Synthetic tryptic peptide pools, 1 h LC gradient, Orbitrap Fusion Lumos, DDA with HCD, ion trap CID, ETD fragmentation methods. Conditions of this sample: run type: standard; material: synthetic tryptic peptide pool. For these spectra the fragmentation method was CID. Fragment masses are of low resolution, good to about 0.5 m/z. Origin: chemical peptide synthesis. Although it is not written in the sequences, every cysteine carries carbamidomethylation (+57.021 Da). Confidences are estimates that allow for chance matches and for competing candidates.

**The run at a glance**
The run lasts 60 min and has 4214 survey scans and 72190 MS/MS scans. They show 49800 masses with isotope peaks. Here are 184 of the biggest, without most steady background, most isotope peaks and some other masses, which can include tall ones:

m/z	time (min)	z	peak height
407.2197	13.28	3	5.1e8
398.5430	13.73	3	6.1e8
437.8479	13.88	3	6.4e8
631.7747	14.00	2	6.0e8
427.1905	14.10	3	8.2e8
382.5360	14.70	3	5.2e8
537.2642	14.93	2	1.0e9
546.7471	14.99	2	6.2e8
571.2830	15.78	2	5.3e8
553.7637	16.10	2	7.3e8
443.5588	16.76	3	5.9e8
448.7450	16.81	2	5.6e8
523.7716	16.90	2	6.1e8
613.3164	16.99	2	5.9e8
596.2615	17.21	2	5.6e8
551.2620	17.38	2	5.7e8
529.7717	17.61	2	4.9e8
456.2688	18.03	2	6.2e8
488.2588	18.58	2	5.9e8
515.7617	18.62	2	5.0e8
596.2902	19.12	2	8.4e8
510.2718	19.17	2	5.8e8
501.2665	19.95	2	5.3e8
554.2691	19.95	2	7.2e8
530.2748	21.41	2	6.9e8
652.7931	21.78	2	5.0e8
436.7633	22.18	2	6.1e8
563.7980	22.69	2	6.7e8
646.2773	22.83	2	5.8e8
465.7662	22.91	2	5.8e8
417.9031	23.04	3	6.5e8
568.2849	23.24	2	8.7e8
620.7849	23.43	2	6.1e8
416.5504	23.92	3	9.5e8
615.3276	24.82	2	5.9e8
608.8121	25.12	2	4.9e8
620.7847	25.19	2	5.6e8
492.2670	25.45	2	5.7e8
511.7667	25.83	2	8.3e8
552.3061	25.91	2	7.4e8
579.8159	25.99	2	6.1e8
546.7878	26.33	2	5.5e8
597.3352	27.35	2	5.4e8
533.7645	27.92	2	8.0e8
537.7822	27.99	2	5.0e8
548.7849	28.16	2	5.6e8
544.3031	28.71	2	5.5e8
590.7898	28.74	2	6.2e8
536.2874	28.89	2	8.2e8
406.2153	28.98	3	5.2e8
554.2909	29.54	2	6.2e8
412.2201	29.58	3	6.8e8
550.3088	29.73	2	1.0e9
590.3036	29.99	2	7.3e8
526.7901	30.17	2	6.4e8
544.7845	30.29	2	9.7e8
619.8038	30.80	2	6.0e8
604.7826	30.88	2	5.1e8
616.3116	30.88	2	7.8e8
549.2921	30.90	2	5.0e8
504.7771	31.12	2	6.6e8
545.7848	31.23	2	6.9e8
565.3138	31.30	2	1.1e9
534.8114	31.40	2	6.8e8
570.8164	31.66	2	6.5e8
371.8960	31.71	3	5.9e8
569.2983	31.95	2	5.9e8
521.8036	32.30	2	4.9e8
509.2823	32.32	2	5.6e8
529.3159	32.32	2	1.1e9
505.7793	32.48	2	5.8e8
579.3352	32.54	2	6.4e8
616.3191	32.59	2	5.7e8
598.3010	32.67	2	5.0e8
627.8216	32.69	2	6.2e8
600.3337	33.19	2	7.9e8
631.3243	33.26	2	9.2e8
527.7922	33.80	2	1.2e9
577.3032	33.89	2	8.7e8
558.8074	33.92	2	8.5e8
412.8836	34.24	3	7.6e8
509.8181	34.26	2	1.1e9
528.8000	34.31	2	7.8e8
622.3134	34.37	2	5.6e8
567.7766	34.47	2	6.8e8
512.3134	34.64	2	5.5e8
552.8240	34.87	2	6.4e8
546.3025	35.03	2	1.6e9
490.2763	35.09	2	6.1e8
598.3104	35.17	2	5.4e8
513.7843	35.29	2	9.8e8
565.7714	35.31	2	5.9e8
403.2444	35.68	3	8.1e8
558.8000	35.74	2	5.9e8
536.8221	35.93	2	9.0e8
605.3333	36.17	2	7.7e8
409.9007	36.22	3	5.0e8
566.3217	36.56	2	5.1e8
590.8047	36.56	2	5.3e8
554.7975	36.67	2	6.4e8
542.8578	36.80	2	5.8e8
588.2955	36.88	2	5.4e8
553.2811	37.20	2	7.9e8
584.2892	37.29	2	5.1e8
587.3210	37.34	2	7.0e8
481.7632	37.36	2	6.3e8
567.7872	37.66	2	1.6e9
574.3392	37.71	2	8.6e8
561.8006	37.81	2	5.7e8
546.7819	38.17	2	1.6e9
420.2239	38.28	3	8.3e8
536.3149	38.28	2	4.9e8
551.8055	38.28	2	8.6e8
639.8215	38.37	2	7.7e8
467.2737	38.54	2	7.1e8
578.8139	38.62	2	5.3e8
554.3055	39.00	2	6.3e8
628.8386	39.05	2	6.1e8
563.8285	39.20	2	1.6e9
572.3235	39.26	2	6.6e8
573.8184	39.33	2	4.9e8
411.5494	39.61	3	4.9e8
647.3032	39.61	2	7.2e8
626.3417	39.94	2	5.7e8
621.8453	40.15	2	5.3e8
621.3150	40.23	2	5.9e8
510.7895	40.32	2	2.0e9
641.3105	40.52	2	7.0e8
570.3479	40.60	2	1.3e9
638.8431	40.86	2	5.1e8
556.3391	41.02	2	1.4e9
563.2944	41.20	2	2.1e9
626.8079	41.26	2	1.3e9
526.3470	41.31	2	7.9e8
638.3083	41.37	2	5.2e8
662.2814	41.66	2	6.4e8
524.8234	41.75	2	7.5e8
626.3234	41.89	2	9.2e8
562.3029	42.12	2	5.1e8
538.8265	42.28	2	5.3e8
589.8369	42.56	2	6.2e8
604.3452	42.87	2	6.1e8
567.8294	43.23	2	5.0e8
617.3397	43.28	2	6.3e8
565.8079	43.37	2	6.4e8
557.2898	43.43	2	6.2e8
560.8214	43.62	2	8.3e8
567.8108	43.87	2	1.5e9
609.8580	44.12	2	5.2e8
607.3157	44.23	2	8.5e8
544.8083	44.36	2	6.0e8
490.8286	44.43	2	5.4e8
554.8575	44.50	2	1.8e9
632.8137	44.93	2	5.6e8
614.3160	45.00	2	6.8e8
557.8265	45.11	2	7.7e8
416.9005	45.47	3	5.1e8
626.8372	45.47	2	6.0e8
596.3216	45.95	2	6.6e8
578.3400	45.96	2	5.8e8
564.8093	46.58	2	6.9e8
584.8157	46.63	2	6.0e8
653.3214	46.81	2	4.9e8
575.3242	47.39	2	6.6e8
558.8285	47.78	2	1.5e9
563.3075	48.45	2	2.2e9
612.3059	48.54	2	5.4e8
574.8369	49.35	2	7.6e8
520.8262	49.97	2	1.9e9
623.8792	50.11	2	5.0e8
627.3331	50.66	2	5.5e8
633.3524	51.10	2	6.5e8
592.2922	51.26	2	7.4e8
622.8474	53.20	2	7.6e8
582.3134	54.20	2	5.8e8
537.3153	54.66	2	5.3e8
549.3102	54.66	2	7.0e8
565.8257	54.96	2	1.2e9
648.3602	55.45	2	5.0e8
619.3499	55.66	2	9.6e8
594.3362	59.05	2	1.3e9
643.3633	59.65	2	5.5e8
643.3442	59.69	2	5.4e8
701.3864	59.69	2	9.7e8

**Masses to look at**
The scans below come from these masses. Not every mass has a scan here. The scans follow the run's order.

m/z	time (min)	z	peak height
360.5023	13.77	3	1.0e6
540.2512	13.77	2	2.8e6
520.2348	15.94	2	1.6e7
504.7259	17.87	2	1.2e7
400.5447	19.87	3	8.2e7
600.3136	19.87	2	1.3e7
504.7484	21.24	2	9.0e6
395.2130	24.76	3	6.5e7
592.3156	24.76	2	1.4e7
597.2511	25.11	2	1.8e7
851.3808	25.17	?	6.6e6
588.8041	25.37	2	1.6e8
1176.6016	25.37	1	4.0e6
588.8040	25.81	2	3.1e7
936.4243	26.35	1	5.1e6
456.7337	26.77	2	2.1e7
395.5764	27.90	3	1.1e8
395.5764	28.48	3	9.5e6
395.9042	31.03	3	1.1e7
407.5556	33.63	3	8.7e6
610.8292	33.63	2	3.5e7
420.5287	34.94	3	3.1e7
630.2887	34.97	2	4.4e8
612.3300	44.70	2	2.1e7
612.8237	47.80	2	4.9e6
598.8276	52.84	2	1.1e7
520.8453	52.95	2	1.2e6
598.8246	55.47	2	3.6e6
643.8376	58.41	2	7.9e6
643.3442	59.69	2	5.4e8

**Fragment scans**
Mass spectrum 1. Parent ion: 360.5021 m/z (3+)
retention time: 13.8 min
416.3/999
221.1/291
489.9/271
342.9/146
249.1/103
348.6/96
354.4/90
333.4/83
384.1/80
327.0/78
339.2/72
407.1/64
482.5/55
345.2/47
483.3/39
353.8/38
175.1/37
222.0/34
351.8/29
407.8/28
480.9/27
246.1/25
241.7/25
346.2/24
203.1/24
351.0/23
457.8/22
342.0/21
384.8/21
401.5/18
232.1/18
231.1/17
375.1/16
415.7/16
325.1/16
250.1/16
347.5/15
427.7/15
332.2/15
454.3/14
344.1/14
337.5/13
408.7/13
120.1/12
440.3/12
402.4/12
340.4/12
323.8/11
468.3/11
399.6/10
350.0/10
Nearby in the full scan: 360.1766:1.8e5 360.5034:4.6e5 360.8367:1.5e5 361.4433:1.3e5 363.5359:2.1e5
Fragment ions: 175.1: y1; 221.1: a2; 241.7: y4^2; 246.1: y2; 249.1: b2; 342.9: y6^2; 345.2: y3; 354.4: prec-H2O^3; 416.3: y7^2; 489.9: y8^2
Peptide candidates:
- TFM(+15.99)SDHVAR, 99%

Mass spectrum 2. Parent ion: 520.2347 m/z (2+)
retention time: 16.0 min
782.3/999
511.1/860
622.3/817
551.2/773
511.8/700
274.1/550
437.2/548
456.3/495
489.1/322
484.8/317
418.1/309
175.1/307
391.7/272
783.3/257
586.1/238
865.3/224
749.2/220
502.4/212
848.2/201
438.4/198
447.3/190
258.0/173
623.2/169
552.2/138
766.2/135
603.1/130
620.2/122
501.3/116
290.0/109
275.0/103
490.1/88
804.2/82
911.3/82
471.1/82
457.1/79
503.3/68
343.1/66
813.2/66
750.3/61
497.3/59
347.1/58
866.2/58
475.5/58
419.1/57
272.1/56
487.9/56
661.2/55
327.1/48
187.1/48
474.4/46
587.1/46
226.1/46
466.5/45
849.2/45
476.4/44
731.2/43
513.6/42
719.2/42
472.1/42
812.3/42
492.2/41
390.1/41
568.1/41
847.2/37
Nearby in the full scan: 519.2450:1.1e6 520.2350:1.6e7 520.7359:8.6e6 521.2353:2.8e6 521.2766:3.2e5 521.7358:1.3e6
Fragment ions: 175.1: y1; 258.0: b3; 274.1: y2; 390.1: a4; 391.7: y6^2; 418.1: b4; 419.1: b4 13C; 437.2: y3; 447.3: y7-H2O^2; 456.3: y7^2; 471.1: b5-H2O; 484.8: y8^2; 489.1: b5; 490.1: b5 13C; 511.1: prec-H2O^2; 551.2: y4; 552.2: y4 13C; 586.1: b6-NH3; 587.1: b6-NH3 13C; 603.1: b6; 622.3: y5; 623.2: y5 13C; 749.2: b7-NH3; 750.3: b7-NH3 13C; 766.2: b7; 782.3: y6; 783.3: y6 13C; 847.2: b8-H2O; 848.2: b8-NH3; 849.2: b8-NH3 13C; 865.3: b8; 866.2: b8 13C; 911.3: y7
Peptide candidates:
- AGECANYVR, 99%

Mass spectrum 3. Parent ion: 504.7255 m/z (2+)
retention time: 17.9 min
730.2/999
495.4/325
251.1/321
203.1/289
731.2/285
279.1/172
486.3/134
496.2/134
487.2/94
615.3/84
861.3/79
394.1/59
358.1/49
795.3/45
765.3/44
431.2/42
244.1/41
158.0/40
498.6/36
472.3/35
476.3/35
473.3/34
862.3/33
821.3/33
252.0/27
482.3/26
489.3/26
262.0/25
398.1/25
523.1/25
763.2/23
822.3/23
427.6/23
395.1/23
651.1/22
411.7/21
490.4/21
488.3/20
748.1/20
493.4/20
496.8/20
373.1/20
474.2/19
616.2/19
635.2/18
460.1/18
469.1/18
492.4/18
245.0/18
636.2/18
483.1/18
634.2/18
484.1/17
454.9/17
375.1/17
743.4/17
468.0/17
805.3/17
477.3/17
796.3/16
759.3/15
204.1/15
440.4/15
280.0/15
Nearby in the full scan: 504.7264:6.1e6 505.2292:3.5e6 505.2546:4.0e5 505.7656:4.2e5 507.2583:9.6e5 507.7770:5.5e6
Fragment ions: 244.1: y2; 251.1: a2; 279.1: b2; 358.1: y3; 394.1: b3; 431.2: y7^2; 486.3: y4; 495.4: prec-H2O^2; 523.1: b4; 615.3: y5; 616.2: y5 13C; 651.1: b5; 730.2: y6; 731.2: y6 13C; 748.1: b6-NH3; 765.3: b6; 861.3: y7; 862.3: b7
Peptide candidates:
- FMDEQNPK, 99%

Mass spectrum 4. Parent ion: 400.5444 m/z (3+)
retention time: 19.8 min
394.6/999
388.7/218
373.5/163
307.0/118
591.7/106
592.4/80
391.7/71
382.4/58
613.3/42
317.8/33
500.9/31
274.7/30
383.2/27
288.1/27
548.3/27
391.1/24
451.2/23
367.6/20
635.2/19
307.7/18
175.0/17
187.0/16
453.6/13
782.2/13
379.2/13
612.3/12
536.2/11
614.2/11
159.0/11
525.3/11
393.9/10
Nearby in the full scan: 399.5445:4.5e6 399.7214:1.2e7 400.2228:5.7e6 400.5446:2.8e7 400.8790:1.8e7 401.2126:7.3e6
Fragment ions: 274.7: y4^2; 288.1: y2; 317.8: b6-H2O^2; 382.4: y6^2; 391.1: b7-H2O^2; 394.6: prec-H2O^3; 451.2: y7^2; 500.9: y8^2; 548.3: y4
Peptide candidates:
- QAVHSEM(+15.99)LLR, 99%

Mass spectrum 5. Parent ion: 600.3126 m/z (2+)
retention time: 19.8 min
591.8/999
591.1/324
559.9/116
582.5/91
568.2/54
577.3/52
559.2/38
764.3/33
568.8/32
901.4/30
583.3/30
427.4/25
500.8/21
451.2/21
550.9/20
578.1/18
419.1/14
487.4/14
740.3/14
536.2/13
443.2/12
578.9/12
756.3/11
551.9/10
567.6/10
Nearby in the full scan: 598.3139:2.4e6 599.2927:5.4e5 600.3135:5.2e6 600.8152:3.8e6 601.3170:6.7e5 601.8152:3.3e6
Fragment ions: 451.2: y7^2; 500.8: y8^2; 591.8: prec-H2O^2; 764.3: y6; 901.4: y7
Peptide candidates:
- QAVHSEM(+15.99)LLR, 90%

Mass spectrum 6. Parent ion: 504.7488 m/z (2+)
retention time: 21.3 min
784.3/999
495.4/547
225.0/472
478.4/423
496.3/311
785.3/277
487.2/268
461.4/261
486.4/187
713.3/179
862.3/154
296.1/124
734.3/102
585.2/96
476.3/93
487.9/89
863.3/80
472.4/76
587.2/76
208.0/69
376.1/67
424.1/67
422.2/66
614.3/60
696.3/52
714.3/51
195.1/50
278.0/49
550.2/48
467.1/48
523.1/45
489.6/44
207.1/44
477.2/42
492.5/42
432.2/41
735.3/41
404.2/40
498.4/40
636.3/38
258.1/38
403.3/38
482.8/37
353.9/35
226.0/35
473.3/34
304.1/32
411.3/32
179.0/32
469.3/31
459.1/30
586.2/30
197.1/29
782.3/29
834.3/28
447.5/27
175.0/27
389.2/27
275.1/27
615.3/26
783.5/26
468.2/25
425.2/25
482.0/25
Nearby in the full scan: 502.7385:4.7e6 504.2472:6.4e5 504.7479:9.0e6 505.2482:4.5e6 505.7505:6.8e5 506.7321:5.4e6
Fragment ions: 197.1: a2; 207.1: b2-H2O; 225.0: b2; 258.1: y2-NH3; 275.1: y2; 278.0: b3-H2O; 296.1: b3; 404.2: y3-H2O; 422.2: y3; 424.1: b4; 425.2: b4 13C; 461.4: y7^2; 495.4: prec-H2O^2; 585.2: y4; 586.2: y4 13C; 587.2: b5; 696.3: y5-NH3; 713.3: y5; 714.3: y5 13C; 734.3: b6; 735.3: b6 13C; 784.3: y6; 785.3: y6 13C; 862.3: b7; 863.3: b7 13C
Peptide candidates:
- SHAQYFQK, 99%

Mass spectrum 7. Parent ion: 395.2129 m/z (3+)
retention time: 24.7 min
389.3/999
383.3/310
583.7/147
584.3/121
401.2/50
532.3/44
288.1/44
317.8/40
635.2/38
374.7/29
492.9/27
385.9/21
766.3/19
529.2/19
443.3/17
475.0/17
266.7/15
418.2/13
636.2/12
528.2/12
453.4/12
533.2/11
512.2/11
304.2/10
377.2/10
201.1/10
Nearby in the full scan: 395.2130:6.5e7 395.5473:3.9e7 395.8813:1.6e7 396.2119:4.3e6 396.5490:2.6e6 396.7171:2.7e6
Against scan 4, this peptide measures about 15.99 Da lighter. Recurring here: that scan's y2. Shifted by that mass, divided by the ion's charge: scan 4's y4 to 532.3, y6^2 to 374.7, y8^2 to 492.9.
Fragment ions: 288.1: y2; 317.8: b6-H2O^2; 374.7: y6^2; 383.3: y3-H2O or b7-H2O^2; 389.3: prec-H2O^3; 401.2: y3; 492.9: y8^2; 532.3: y4; 533.2: y4 13C; 635.2: b6-NH3; 636.2: b6-NH3 13C
Peptide candidates:
- QAVHSEMLLR, 99%

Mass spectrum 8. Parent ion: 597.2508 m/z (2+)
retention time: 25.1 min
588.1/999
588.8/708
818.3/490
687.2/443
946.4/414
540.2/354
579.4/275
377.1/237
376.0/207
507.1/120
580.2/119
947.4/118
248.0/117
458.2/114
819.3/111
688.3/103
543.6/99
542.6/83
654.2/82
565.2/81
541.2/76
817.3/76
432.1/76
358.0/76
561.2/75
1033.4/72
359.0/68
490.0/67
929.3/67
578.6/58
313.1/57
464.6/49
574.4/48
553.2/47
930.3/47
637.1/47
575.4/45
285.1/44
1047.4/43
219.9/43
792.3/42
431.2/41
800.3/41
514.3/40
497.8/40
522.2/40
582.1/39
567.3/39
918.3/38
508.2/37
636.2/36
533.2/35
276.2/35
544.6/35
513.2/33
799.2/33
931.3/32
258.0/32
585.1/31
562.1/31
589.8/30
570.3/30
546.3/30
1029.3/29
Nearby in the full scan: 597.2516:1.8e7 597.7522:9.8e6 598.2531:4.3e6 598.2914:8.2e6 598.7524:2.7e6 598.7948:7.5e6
Fragment ions: 219.9: a2; 248.0: b2; 258.0: y2-H2O; 276.2: y2; 358.0: b3-H2O; 376.0: b3; 377.1: y3; 490.0: b4-NH3; 507.1: b4; 508.2: b4 13C; 522.2: y4-H2O; 540.2: y4; 541.2: y4 13C; 588.1: prec-H2O^2; 636.2: b5-H2O; 637.1: b5-NH3; 654.2: b5; 687.2: y5; 688.3: y5 13C; 799.2: b6-H2O; 817.3: b6; 818.3: y6; 819.3: y6 13C; 918.3: b7; 929.3: y7-NH3; 930.3: y7-NH3 13C; 946.4: y7; 947.4: y7 13C; 1029.3: b8-H2O; 1033.4: y8; 1047.4: b8
Peptide candidates:
- CSQMFYTEK, 99%

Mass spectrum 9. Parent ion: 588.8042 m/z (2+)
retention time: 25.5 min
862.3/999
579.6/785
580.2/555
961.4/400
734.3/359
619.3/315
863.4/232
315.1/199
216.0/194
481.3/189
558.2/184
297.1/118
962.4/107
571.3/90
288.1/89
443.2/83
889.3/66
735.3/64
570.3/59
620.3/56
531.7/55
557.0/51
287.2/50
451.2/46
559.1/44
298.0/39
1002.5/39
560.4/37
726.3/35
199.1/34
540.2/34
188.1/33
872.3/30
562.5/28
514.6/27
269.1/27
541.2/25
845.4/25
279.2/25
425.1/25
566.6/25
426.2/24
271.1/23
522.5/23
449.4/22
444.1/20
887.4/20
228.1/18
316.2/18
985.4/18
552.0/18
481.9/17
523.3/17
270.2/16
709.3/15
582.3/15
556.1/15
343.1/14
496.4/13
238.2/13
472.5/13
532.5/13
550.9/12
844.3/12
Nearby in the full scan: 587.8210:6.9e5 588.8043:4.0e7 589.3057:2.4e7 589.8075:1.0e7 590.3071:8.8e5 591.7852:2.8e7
Fragment ions: 188.1: a2; 199.1: b2-NH3; 216.0: b2; 271.1: y2-NH3; 287.2: a3; 288.1: y2; 297.1: b3-H2O; 315.1: b3; 425.1: b4-H2O; 443.2: b4; 444.1: b4 13C; 451.2: y3; 481.3: y8^2; 531.7: y9^2; 540.2: b5-H2O; 558.2: b5; 559.1: b5 13C; 579.6: prec-H2O^2; 619.3: y5; 620.3: y5 13C; 726.3: b7; 734.3: y6; 735.3: y6 13C; 845.4: y7-NH3; 862.3: y7; 863.4: y7 13C; 872.3: b8-NH3; 889.3: b8; 961.4: y8; 962.4: y8 13C; 1002.5: b9
Peptide candidates:
- NTVQDPAYLR, 99%

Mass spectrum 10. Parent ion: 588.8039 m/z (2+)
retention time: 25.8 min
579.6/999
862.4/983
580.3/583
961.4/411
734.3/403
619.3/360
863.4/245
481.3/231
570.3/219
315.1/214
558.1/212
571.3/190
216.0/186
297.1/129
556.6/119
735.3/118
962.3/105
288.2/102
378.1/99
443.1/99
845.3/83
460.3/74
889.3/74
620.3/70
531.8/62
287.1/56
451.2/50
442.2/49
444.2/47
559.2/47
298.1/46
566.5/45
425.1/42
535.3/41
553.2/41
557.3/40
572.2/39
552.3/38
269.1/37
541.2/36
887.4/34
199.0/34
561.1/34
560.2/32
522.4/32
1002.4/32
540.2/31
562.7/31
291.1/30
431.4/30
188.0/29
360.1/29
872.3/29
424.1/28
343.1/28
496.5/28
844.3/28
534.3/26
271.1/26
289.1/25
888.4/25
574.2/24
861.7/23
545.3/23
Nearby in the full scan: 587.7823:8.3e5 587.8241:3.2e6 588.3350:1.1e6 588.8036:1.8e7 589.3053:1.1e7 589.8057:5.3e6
Same precursor as scan 9 and at about the same time. Shared peaks include that scan's b9, y2, y3, y5, y6, y7, y8 and y8^2.
Fragment ions: 188.0: a2; 199.0: b2-NH3; 216.0: b2; 271.1: y2-NH3; 287.1: a3; 288.2: y2; 297.1: b3-H2O; 315.1: b3; 425.1: b4-H2O; 443.1: b4; 451.2: y3; 481.3: y8^2; 540.2: b5-H2O; 541.2: b5-NH3; 558.1: b5; 559.2: b5 13C; 579.6: prec-H2O^2; 619.3: y5; 620.3: y5 13C; 734.3: y6; 735.3: y6 13C; 844.3: y7-H2O; 845.3: y7-NH3; 862.4: y7; 863.4: y7 13C; 872.3: b8-NH3; 889.3: b8; 961.4: y8; 962.3: y8 13C; 1002.4: b9
Peptide candidates:
- NTVQDPAYLR, 99%

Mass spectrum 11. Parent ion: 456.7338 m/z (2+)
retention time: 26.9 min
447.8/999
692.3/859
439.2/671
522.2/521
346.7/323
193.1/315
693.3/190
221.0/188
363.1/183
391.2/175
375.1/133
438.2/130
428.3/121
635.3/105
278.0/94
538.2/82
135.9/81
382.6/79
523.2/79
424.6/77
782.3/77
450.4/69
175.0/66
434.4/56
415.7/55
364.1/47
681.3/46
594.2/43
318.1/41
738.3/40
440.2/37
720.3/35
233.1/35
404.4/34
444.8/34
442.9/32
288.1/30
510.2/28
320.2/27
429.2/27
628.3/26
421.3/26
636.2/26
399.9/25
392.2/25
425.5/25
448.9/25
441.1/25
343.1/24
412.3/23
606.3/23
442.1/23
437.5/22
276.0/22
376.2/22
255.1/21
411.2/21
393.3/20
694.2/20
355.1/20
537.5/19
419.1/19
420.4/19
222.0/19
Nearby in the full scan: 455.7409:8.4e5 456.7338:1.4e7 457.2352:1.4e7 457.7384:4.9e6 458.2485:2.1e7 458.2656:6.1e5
Fragment ions: 135.9: imm. Y; 175.0: y1; 193.1: a2; 221.0: b2; 278.0: b3; 288.1: y2; 346.7: y6^2; 363.1: a4; 375.1: y3; 376.2: y3 13C; 391.2: b4; 392.2: b4 13C; 428.3: y7^2; 447.8: prec-H2O^2; 510.2: a5; 522.2: y4; 523.2: y4 13C; 538.2: b5; 635.3: y5; 636.2: y5 13C; 692.3: y6; 693.3: y6 13C; 720.3: b7-H2O; 738.3: b7
Peptide candidates:
- GYGIM(+15.99)SIR, 99%

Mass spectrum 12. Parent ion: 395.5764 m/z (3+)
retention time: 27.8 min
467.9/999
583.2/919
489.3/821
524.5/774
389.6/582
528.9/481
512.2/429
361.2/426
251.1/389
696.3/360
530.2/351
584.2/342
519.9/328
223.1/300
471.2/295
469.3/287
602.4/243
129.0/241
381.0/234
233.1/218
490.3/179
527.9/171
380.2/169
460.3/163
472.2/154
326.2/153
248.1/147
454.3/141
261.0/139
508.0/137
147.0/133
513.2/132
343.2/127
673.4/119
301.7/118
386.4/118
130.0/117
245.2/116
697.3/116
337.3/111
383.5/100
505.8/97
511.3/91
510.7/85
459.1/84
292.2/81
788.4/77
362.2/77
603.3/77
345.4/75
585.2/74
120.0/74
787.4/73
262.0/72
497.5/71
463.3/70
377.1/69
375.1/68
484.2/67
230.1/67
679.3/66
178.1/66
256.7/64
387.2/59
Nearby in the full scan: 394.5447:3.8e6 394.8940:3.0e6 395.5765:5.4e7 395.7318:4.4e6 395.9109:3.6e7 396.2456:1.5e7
Fragment ions: 120.0: imm. F; 147.0: y1; 223.1: a2; 230.1: y2-H2O; 233.1: b2-H2O; 245.2: y4^2; 248.1: y2; 251.1: b2; 256.7: b4^2; 292.2: b5^2; 301.7: y5^2; 337.3: y6^2; 343.2: y3-H2O; 361.2: y3; 362.2: y3 13C; 380.2: b3-H2O; 389.6: prec-H2O^3; 460.3: b8-H2O^2; 467.9: y8^2; 469.3: b8^2; 471.2: y4-H2O; 484.2: a4; 489.3: y4; 490.3: y4 13C; 512.2: b4; 513.2: b4 13C; 519.9: b9^2; 524.5: y9^2; 583.2: b5; 584.2: b5 13C; 602.4: y5; 603.3: y5 13C; 673.4: y6; 679.3: b6-NH3; 696.3: b6; 697.3: b6 13C; 787.4: y7
Peptide candidates:
- HIFNAIKITK, 99%

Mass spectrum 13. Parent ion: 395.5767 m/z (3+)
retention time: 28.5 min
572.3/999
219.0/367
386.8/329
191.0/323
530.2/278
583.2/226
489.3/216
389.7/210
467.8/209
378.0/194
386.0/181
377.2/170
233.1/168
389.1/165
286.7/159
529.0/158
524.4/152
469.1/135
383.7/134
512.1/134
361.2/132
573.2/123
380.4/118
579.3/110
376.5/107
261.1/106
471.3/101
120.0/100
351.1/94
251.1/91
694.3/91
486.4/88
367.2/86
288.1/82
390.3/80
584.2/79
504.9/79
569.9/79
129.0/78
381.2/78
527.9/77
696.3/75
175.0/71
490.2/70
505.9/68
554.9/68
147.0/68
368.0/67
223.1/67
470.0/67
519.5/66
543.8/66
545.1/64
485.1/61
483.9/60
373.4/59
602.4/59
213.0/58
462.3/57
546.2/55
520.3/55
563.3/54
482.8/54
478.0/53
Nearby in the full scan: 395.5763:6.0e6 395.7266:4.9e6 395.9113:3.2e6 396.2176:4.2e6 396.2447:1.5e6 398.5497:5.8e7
Same precursor as scan 12. The peaks in common include that scan's b5, b6, y1, y3, y4, y5, y8^2 and y9^2.
Fragment ions: 120.0: imm. F; 129.0: y1-H2O; 147.0: y1; 223.1: a2; 233.1: b2-H2O; 251.1: b2; 361.2: y3; 389.7: prec-H2O^3; 467.8: y8^2; 471.3: y4-H2O; 489.3: y4; 490.2: y4 13C; 512.1: b4; 524.4: y9^2; 583.2: b5; 584.2: b5 13C; 602.4: y5; 696.3: b6
Peptide candidates:
- HIFNAIKITK, 99%

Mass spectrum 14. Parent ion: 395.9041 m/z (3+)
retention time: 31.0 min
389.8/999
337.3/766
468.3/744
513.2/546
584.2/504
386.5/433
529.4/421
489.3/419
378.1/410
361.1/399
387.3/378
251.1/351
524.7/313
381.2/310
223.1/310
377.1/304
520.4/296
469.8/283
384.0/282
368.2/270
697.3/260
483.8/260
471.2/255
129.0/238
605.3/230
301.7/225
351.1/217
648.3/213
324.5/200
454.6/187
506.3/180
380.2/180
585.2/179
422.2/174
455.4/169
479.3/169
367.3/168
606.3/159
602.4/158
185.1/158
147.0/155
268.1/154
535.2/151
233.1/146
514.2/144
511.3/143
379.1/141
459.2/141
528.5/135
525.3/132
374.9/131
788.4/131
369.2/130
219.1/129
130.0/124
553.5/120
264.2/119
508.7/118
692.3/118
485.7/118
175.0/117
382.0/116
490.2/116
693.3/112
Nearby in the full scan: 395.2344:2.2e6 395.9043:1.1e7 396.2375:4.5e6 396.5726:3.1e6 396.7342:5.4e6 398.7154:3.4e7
Compared with scan 13, this peptide measures about 0.98 Da heavier. Recurring here: scan 13's b2, y1, y3, y4, y5 and y9^2.
Fragment ions: 129.0: y1-H2O; 147.0: y1; 223.1: a2; 233.1: b2-H2O; 251.1: b2; 301.7: y5^2; 337.3: y6^2; 361.1: y3; 380.2: b3-H2O; 389.8: prec-H2O^3; 468.3: y8^2; 469.8: b8^2; 489.3: y4; 490.2: y4 13C; 513.2: b4; 514.2: b4 13C; 520.4: b9^2; 524.7: y9^2; 584.2: b5; 585.2: b5 13C; 602.4: y5; 697.3: b6; 788.4: y7
Peptide candidates:
- HIFN(+0.98)AIKITK, 98%

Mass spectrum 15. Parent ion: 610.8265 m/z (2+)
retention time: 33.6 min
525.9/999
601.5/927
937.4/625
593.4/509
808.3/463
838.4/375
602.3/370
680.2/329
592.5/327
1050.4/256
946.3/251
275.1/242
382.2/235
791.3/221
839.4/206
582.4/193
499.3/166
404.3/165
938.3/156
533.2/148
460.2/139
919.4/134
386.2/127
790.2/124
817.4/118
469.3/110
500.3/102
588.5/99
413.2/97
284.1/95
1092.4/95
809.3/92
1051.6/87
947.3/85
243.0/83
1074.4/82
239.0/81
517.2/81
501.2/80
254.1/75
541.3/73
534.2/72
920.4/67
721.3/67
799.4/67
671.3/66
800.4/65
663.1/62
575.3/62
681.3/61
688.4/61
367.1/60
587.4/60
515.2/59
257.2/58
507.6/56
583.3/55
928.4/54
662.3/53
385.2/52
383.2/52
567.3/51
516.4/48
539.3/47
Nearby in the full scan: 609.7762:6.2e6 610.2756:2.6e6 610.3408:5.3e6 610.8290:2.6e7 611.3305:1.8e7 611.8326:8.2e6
Fragment ions: 257.2: y2-H2O; 275.1: y2; 284.1: b3; 385.2: a4; 386.2: y3-H2O; 404.3: y3; 413.2: b4; 460.2: y7-H2O^2; 469.3: y7^2; 515.2: y4-H2O; 525.9: y8^2; 533.2: y4; 541.3: b5; 582.4: y9^2; 601.5: prec-H2O^2; 662.3: y5-H2O; 671.3: b6-NH3; 680.2: y5; 681.3: y5 13C; 688.4: b6; 791.3: y6-NH3; 799.4: b7-H2O; 808.3: y6; 809.3: y6 13C; 817.4: b7; 919.4: y7-H2O; 928.4: b8-H2O; 937.4: y7; 938.3: y7 13C; 946.3: b8; 947.3: b8 13C; 1050.4: y8; 1051.6: y8 13C; 1074.4: b9
Peptide candidates:
- GLLEQFEEKK, 99%

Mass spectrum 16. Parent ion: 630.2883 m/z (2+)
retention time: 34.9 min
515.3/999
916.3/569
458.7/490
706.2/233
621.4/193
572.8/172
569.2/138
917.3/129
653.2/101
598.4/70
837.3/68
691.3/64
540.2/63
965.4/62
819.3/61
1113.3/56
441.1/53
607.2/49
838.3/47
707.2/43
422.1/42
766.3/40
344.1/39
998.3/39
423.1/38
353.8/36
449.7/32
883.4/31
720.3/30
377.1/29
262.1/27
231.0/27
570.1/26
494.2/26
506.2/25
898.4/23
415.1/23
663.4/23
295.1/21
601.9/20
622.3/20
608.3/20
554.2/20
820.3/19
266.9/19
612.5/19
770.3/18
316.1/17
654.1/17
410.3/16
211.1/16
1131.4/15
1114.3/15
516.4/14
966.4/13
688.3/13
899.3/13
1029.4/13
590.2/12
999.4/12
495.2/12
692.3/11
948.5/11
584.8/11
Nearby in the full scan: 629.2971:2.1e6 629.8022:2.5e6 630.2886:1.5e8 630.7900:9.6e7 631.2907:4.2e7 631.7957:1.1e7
Fragment ions: 231.0: b2; 262.1: y2; 344.1: b3; 353.8: y5^2; 422.1: y3; 441.1: b4; 458.7: y7^2; 515.3: y8^2; 554.2: b5; 569.2: y4; 570.1: y4 13C; 572.8: y9^2; 621.4: prec-H2O^2; 691.3: b6; 692.3: b6 13C; 706.2: y5; 707.2: y5 13C; 819.3: y6; 838.3: b7; 898.4: y7-H2O; 916.3: y7; 917.3: y7 13C; 998.3: b8; 999.4: b8 13C; 1113.3: b9; 1114.3: b9 13C
Peptide candidates:
- DDLPIHFCDK, 99%

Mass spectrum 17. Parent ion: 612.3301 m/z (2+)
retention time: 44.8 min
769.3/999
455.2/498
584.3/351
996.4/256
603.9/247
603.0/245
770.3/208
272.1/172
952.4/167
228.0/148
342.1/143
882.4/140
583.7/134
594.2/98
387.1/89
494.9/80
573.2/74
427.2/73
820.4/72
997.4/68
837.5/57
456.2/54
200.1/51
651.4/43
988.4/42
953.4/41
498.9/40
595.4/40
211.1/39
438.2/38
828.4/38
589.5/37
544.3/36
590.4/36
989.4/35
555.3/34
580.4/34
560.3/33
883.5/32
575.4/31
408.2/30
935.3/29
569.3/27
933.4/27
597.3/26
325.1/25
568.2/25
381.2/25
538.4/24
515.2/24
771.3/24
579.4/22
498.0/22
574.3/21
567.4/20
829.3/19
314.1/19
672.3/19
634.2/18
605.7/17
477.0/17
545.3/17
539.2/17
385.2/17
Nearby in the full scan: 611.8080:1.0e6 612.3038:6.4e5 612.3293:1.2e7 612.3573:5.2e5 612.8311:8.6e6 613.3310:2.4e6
Fragment ions: 200.1: a2; 211.1: b2-NH3; 228.0: b2; 272.1: y2; 314.1: a3; 325.1: b3-NH3; 342.1: b3; 387.1: y3; 427.2: a4; 438.2: b4-NH3; 455.2: b4; 456.2: b4 13C; 573.2: y4; 574.3: y4 13C; 603.0: prec-H2O^2; 651.4: b6; 769.3: y6; 770.3: y6 13C; 820.4: b7-NH3; 837.5: b7; 882.4: y7; 883.5: y7 13C; 935.3: b8-NH3; 952.4: b8; 953.4: b8 13C; 996.4: y8; 997.4: y8 13C
Peptide candidates:
- NLNLPVWDPR, 99%

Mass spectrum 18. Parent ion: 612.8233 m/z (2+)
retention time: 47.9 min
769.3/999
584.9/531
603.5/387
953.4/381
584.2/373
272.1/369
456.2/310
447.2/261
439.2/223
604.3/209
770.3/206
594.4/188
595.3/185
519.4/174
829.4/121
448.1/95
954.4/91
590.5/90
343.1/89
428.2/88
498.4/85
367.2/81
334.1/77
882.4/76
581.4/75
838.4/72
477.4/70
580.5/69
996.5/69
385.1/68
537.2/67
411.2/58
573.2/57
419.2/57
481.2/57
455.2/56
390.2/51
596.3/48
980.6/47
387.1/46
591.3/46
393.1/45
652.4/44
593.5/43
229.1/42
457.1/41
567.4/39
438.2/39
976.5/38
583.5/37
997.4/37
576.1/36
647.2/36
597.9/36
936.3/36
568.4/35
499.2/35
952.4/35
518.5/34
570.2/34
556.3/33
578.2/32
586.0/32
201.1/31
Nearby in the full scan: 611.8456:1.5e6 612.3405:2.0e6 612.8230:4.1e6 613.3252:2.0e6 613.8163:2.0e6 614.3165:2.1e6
Against scan 17, this peptide measures about 0.99 Da heavier. Shared peaks include scan 17's y2, y3, y4, y6, y7 and y8.
Fragment ions: 201.1: a2; 229.1: b2; 272.1: y2; 343.1: b3; 385.1: y6^2; 387.1: y3; 428.2: a4; 438.2: b4-H2O; 439.2: b4-NH3; 456.2: b4; 457.1: b4 13C; 573.2: y4; 603.5: prec-H2O^2; 652.4: b6; 769.3: y6; 770.3: y6 13C; 838.4: b7; 882.4: y7; 936.3: b8-NH3; 953.4: b8; 954.4: b8 13C; 996.5: y8; 997.4: y8 13C
Peptide candidates:
- N(+0.98)LNLPVWDPR, 75%
- NLN(+0.98)LPVWDPR, 20%
The peaks do not settle the modification site.

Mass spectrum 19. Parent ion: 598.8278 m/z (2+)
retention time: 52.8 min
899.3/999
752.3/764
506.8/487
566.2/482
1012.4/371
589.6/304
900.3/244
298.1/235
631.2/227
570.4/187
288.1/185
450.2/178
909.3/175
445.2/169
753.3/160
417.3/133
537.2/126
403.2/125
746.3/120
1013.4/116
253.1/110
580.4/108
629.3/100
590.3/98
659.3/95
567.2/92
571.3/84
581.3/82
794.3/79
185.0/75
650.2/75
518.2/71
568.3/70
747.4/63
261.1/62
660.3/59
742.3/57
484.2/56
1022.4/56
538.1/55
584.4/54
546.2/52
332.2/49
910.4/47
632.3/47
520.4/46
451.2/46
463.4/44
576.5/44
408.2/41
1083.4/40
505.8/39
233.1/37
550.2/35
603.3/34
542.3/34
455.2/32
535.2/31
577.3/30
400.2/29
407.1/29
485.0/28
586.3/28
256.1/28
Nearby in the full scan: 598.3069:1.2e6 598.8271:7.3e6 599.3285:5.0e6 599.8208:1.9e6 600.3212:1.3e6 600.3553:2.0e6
Fragment ions: 185.0: b2; 288.1: y2; 298.1: b3; 403.2: y3; 445.2: b4; 450.2: y6^2; 506.8: y7^2; 542.3: y8^2; 566.2: y4; 567.2: y4 13C; 589.6: prec-H2O^2; 603.3: a5; 631.2: b5; 632.3: b5 13C; 752.3: y5; 753.3: y5 13C; 794.3: b6; 899.3: y6; 900.3: y6 13C; 909.3: b7; 910.4: b7 13C; 1012.4: y7; 1013.4: y7 13C; 1022.4: b8; 1083.4: y8
Peptide candidates:
- LAIFWYDLR, 99%

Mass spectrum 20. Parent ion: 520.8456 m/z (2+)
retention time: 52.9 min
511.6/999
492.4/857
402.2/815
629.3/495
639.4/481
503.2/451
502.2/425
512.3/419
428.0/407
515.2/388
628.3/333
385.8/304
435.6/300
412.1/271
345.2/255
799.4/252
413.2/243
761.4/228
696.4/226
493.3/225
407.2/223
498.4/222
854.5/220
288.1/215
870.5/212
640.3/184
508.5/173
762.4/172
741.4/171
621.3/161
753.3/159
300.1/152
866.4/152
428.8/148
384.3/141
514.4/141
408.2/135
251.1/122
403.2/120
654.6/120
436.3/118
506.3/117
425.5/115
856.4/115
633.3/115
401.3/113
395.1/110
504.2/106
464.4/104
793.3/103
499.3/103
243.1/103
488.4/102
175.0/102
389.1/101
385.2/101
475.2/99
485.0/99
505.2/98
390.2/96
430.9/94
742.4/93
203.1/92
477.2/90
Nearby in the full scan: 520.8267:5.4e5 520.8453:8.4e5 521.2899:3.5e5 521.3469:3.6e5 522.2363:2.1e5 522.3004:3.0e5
Fragment ions: 175.0: y1; 288.1: y2; 300.1: b3; 345.2: y3; 395.1: b4-H2O; 402.2: y4; 403.2: y4 13C; 413.2: b4; 428.0: y8^2; 477.2: y9^2; 511.6: prec-H2O^2; 515.2: y5; 621.3: b6-H2O; 628.3: y6; 639.4: b6; 640.3: b6 13C; 696.4: b7; 741.4: y7; 742.4: y7 13C; 753.3: b8; 854.5: y8; 866.4: b9
Peptide candidates:
- SVLLLLGGLR, 99%

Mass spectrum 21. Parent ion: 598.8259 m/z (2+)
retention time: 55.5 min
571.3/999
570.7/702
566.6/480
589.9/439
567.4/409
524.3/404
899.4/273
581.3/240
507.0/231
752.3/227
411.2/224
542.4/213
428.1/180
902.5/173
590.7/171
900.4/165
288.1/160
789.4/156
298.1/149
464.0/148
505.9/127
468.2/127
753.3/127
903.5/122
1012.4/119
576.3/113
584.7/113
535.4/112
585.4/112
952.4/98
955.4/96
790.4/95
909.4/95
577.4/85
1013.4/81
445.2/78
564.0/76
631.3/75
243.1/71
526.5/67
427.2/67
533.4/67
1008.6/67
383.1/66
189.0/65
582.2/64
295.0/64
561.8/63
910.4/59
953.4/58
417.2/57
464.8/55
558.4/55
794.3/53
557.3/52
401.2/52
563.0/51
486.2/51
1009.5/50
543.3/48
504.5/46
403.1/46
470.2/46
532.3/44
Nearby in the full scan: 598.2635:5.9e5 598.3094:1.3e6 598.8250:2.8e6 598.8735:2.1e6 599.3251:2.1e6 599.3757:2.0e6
Same precursor as scan 19, but 3 min later. Recurring here: that scan's b6, b7, y2, y3, y5, y6, y7 and y8^2.
Fragment ions: 288.1: y2; 298.1: b3; 403.1: y3; 417.2: a4; 427.2: b4-H2O; 445.2: b4; 542.4: y8^2; 589.9: prec-H2O^2; 631.3: b5; 752.3: y5; 753.3: y5 13C; 794.3: b6; 899.4: y6; 900.4: y6 13C; 909.4: b7; 910.4: b7 13C; 1012.4: y7; 1013.4: y7 13C
Peptide candidates:
- LAIFWYDLR, 99%

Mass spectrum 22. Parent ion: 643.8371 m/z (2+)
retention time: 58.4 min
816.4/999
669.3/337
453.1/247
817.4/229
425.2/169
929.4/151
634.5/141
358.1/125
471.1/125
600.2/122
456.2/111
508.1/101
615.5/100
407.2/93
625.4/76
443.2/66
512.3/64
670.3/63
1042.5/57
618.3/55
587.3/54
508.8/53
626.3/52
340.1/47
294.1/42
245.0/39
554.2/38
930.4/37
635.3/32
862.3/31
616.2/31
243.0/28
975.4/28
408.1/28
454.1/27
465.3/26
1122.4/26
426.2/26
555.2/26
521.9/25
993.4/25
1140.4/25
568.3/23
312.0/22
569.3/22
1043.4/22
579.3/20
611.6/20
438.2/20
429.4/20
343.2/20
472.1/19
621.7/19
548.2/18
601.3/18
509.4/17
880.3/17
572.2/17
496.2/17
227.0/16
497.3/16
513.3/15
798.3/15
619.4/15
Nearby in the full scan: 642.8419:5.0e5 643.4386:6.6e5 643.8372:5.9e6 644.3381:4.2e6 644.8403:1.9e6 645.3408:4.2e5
Fragment ions: 227.0: b2-H2O; 245.0: b2; 294.1: y2; 340.1: b3-H2O; 358.1: b3; 407.2: y3; 408.1: y3 13C; 443.2: a4; 453.1: b4-H2O; 465.3: y7^2; 471.1: b4; 472.1: b4 13C; 521.9: y8^2; 554.2: y4; 579.3: y9^2; 600.2: b5-H2O; 601.3: b5-H2O 13C; 618.3: b5; 619.4: b5 13C; 634.5: prec-H2O^2; 669.3: y5; 670.3: y5 13C; 816.4: y6; 817.4: y6 13C; 862.3: b7-H2O; 880.3: b7; 929.4: y7; 930.4: y7 13C; 975.4: b8-H2O; 993.4: b8; 1042.5: y8; 1043.4: y8 13C; 1122.4: b9-H2O
Peptide candidates:
- EDLIFN(+0.98)FLFK, 98%

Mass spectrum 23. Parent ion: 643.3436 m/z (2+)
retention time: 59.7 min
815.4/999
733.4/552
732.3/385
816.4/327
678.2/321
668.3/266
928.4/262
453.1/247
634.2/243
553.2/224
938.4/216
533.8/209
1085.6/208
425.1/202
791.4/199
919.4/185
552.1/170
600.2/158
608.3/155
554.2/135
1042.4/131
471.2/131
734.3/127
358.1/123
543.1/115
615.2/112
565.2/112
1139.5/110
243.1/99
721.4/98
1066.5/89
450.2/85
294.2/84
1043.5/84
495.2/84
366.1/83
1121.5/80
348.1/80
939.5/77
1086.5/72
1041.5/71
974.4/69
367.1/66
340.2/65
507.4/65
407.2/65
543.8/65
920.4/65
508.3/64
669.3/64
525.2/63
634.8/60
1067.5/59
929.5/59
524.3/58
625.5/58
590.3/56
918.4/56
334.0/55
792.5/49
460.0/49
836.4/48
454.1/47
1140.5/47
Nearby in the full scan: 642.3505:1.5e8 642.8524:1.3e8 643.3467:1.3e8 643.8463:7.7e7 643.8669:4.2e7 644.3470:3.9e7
Against scan 22, this peptide measures about 0.99 Da lighter. Recurring here: that scan's b3, b4, y2 and y3.
Fragment ions: 294.2: y2; 340.2: b3-H2O; 358.1: b3; 407.2: y3; 453.1: b4-H2O; 454.1: b4-H2O 13C; 471.2: b4; 590.3: a5; 600.2: b5-H2O; 634.2: prec-H2O^2; 668.3: y5; 669.3: y5 13C; 732.3: b6; 815.4: y6; 816.4: y6 13C; 928.4: y7; 929.5: y7 13C; 974.4: b8-H2O; 1041.5: y8; 1121.5: b9-H2O; 1139.5: b9; 1140.5: b9 13C
Peptide candidates:
- EDLIFNFLFK, 99%

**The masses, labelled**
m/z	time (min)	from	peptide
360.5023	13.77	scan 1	TFM(+15.99)SDHVAR
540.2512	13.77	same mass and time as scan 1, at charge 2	TFM(+15.99)SDHVAR
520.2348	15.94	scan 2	AGECANYVR
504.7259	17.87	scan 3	FMDEQNPK
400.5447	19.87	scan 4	QAVHSEM(+15.99)LLR
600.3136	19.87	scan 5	QAVHSEM(+15.99)LLR
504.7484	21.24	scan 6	SHAQYFQK
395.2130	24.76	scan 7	QAVHSEMLLR
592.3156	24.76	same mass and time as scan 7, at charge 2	QAVHSEMLLR
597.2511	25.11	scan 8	CSQMFYTEK
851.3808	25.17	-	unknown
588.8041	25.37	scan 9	NTVQDPAYLR
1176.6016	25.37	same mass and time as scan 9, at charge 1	NTVQDPAYLR
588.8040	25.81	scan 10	NTVQDPAYLR
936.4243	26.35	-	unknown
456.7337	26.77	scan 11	GYGIM(+15.99)SIR
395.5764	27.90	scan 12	HIFNAIKITK
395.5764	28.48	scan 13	HIFNAIKITK
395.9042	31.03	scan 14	HIFN(+0.98)AIKITK
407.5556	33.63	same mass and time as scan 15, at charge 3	GLLEQFEEKK
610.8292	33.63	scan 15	GLLEQFEEKK
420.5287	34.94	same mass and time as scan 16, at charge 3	DDLPIHFCDK
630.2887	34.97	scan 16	DDLPIHFCDK
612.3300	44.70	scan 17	NLNLPVWDPR
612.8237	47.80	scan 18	N(+0.98)LNLPVWDPR (site uncertain)
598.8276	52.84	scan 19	LAIFWYDLR
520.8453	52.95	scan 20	SVLLLLGGLR
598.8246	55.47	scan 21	LAIFWYDLR
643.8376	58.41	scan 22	EDLIFN(+0.98)FLFK
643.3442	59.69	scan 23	EDLIFNFLFK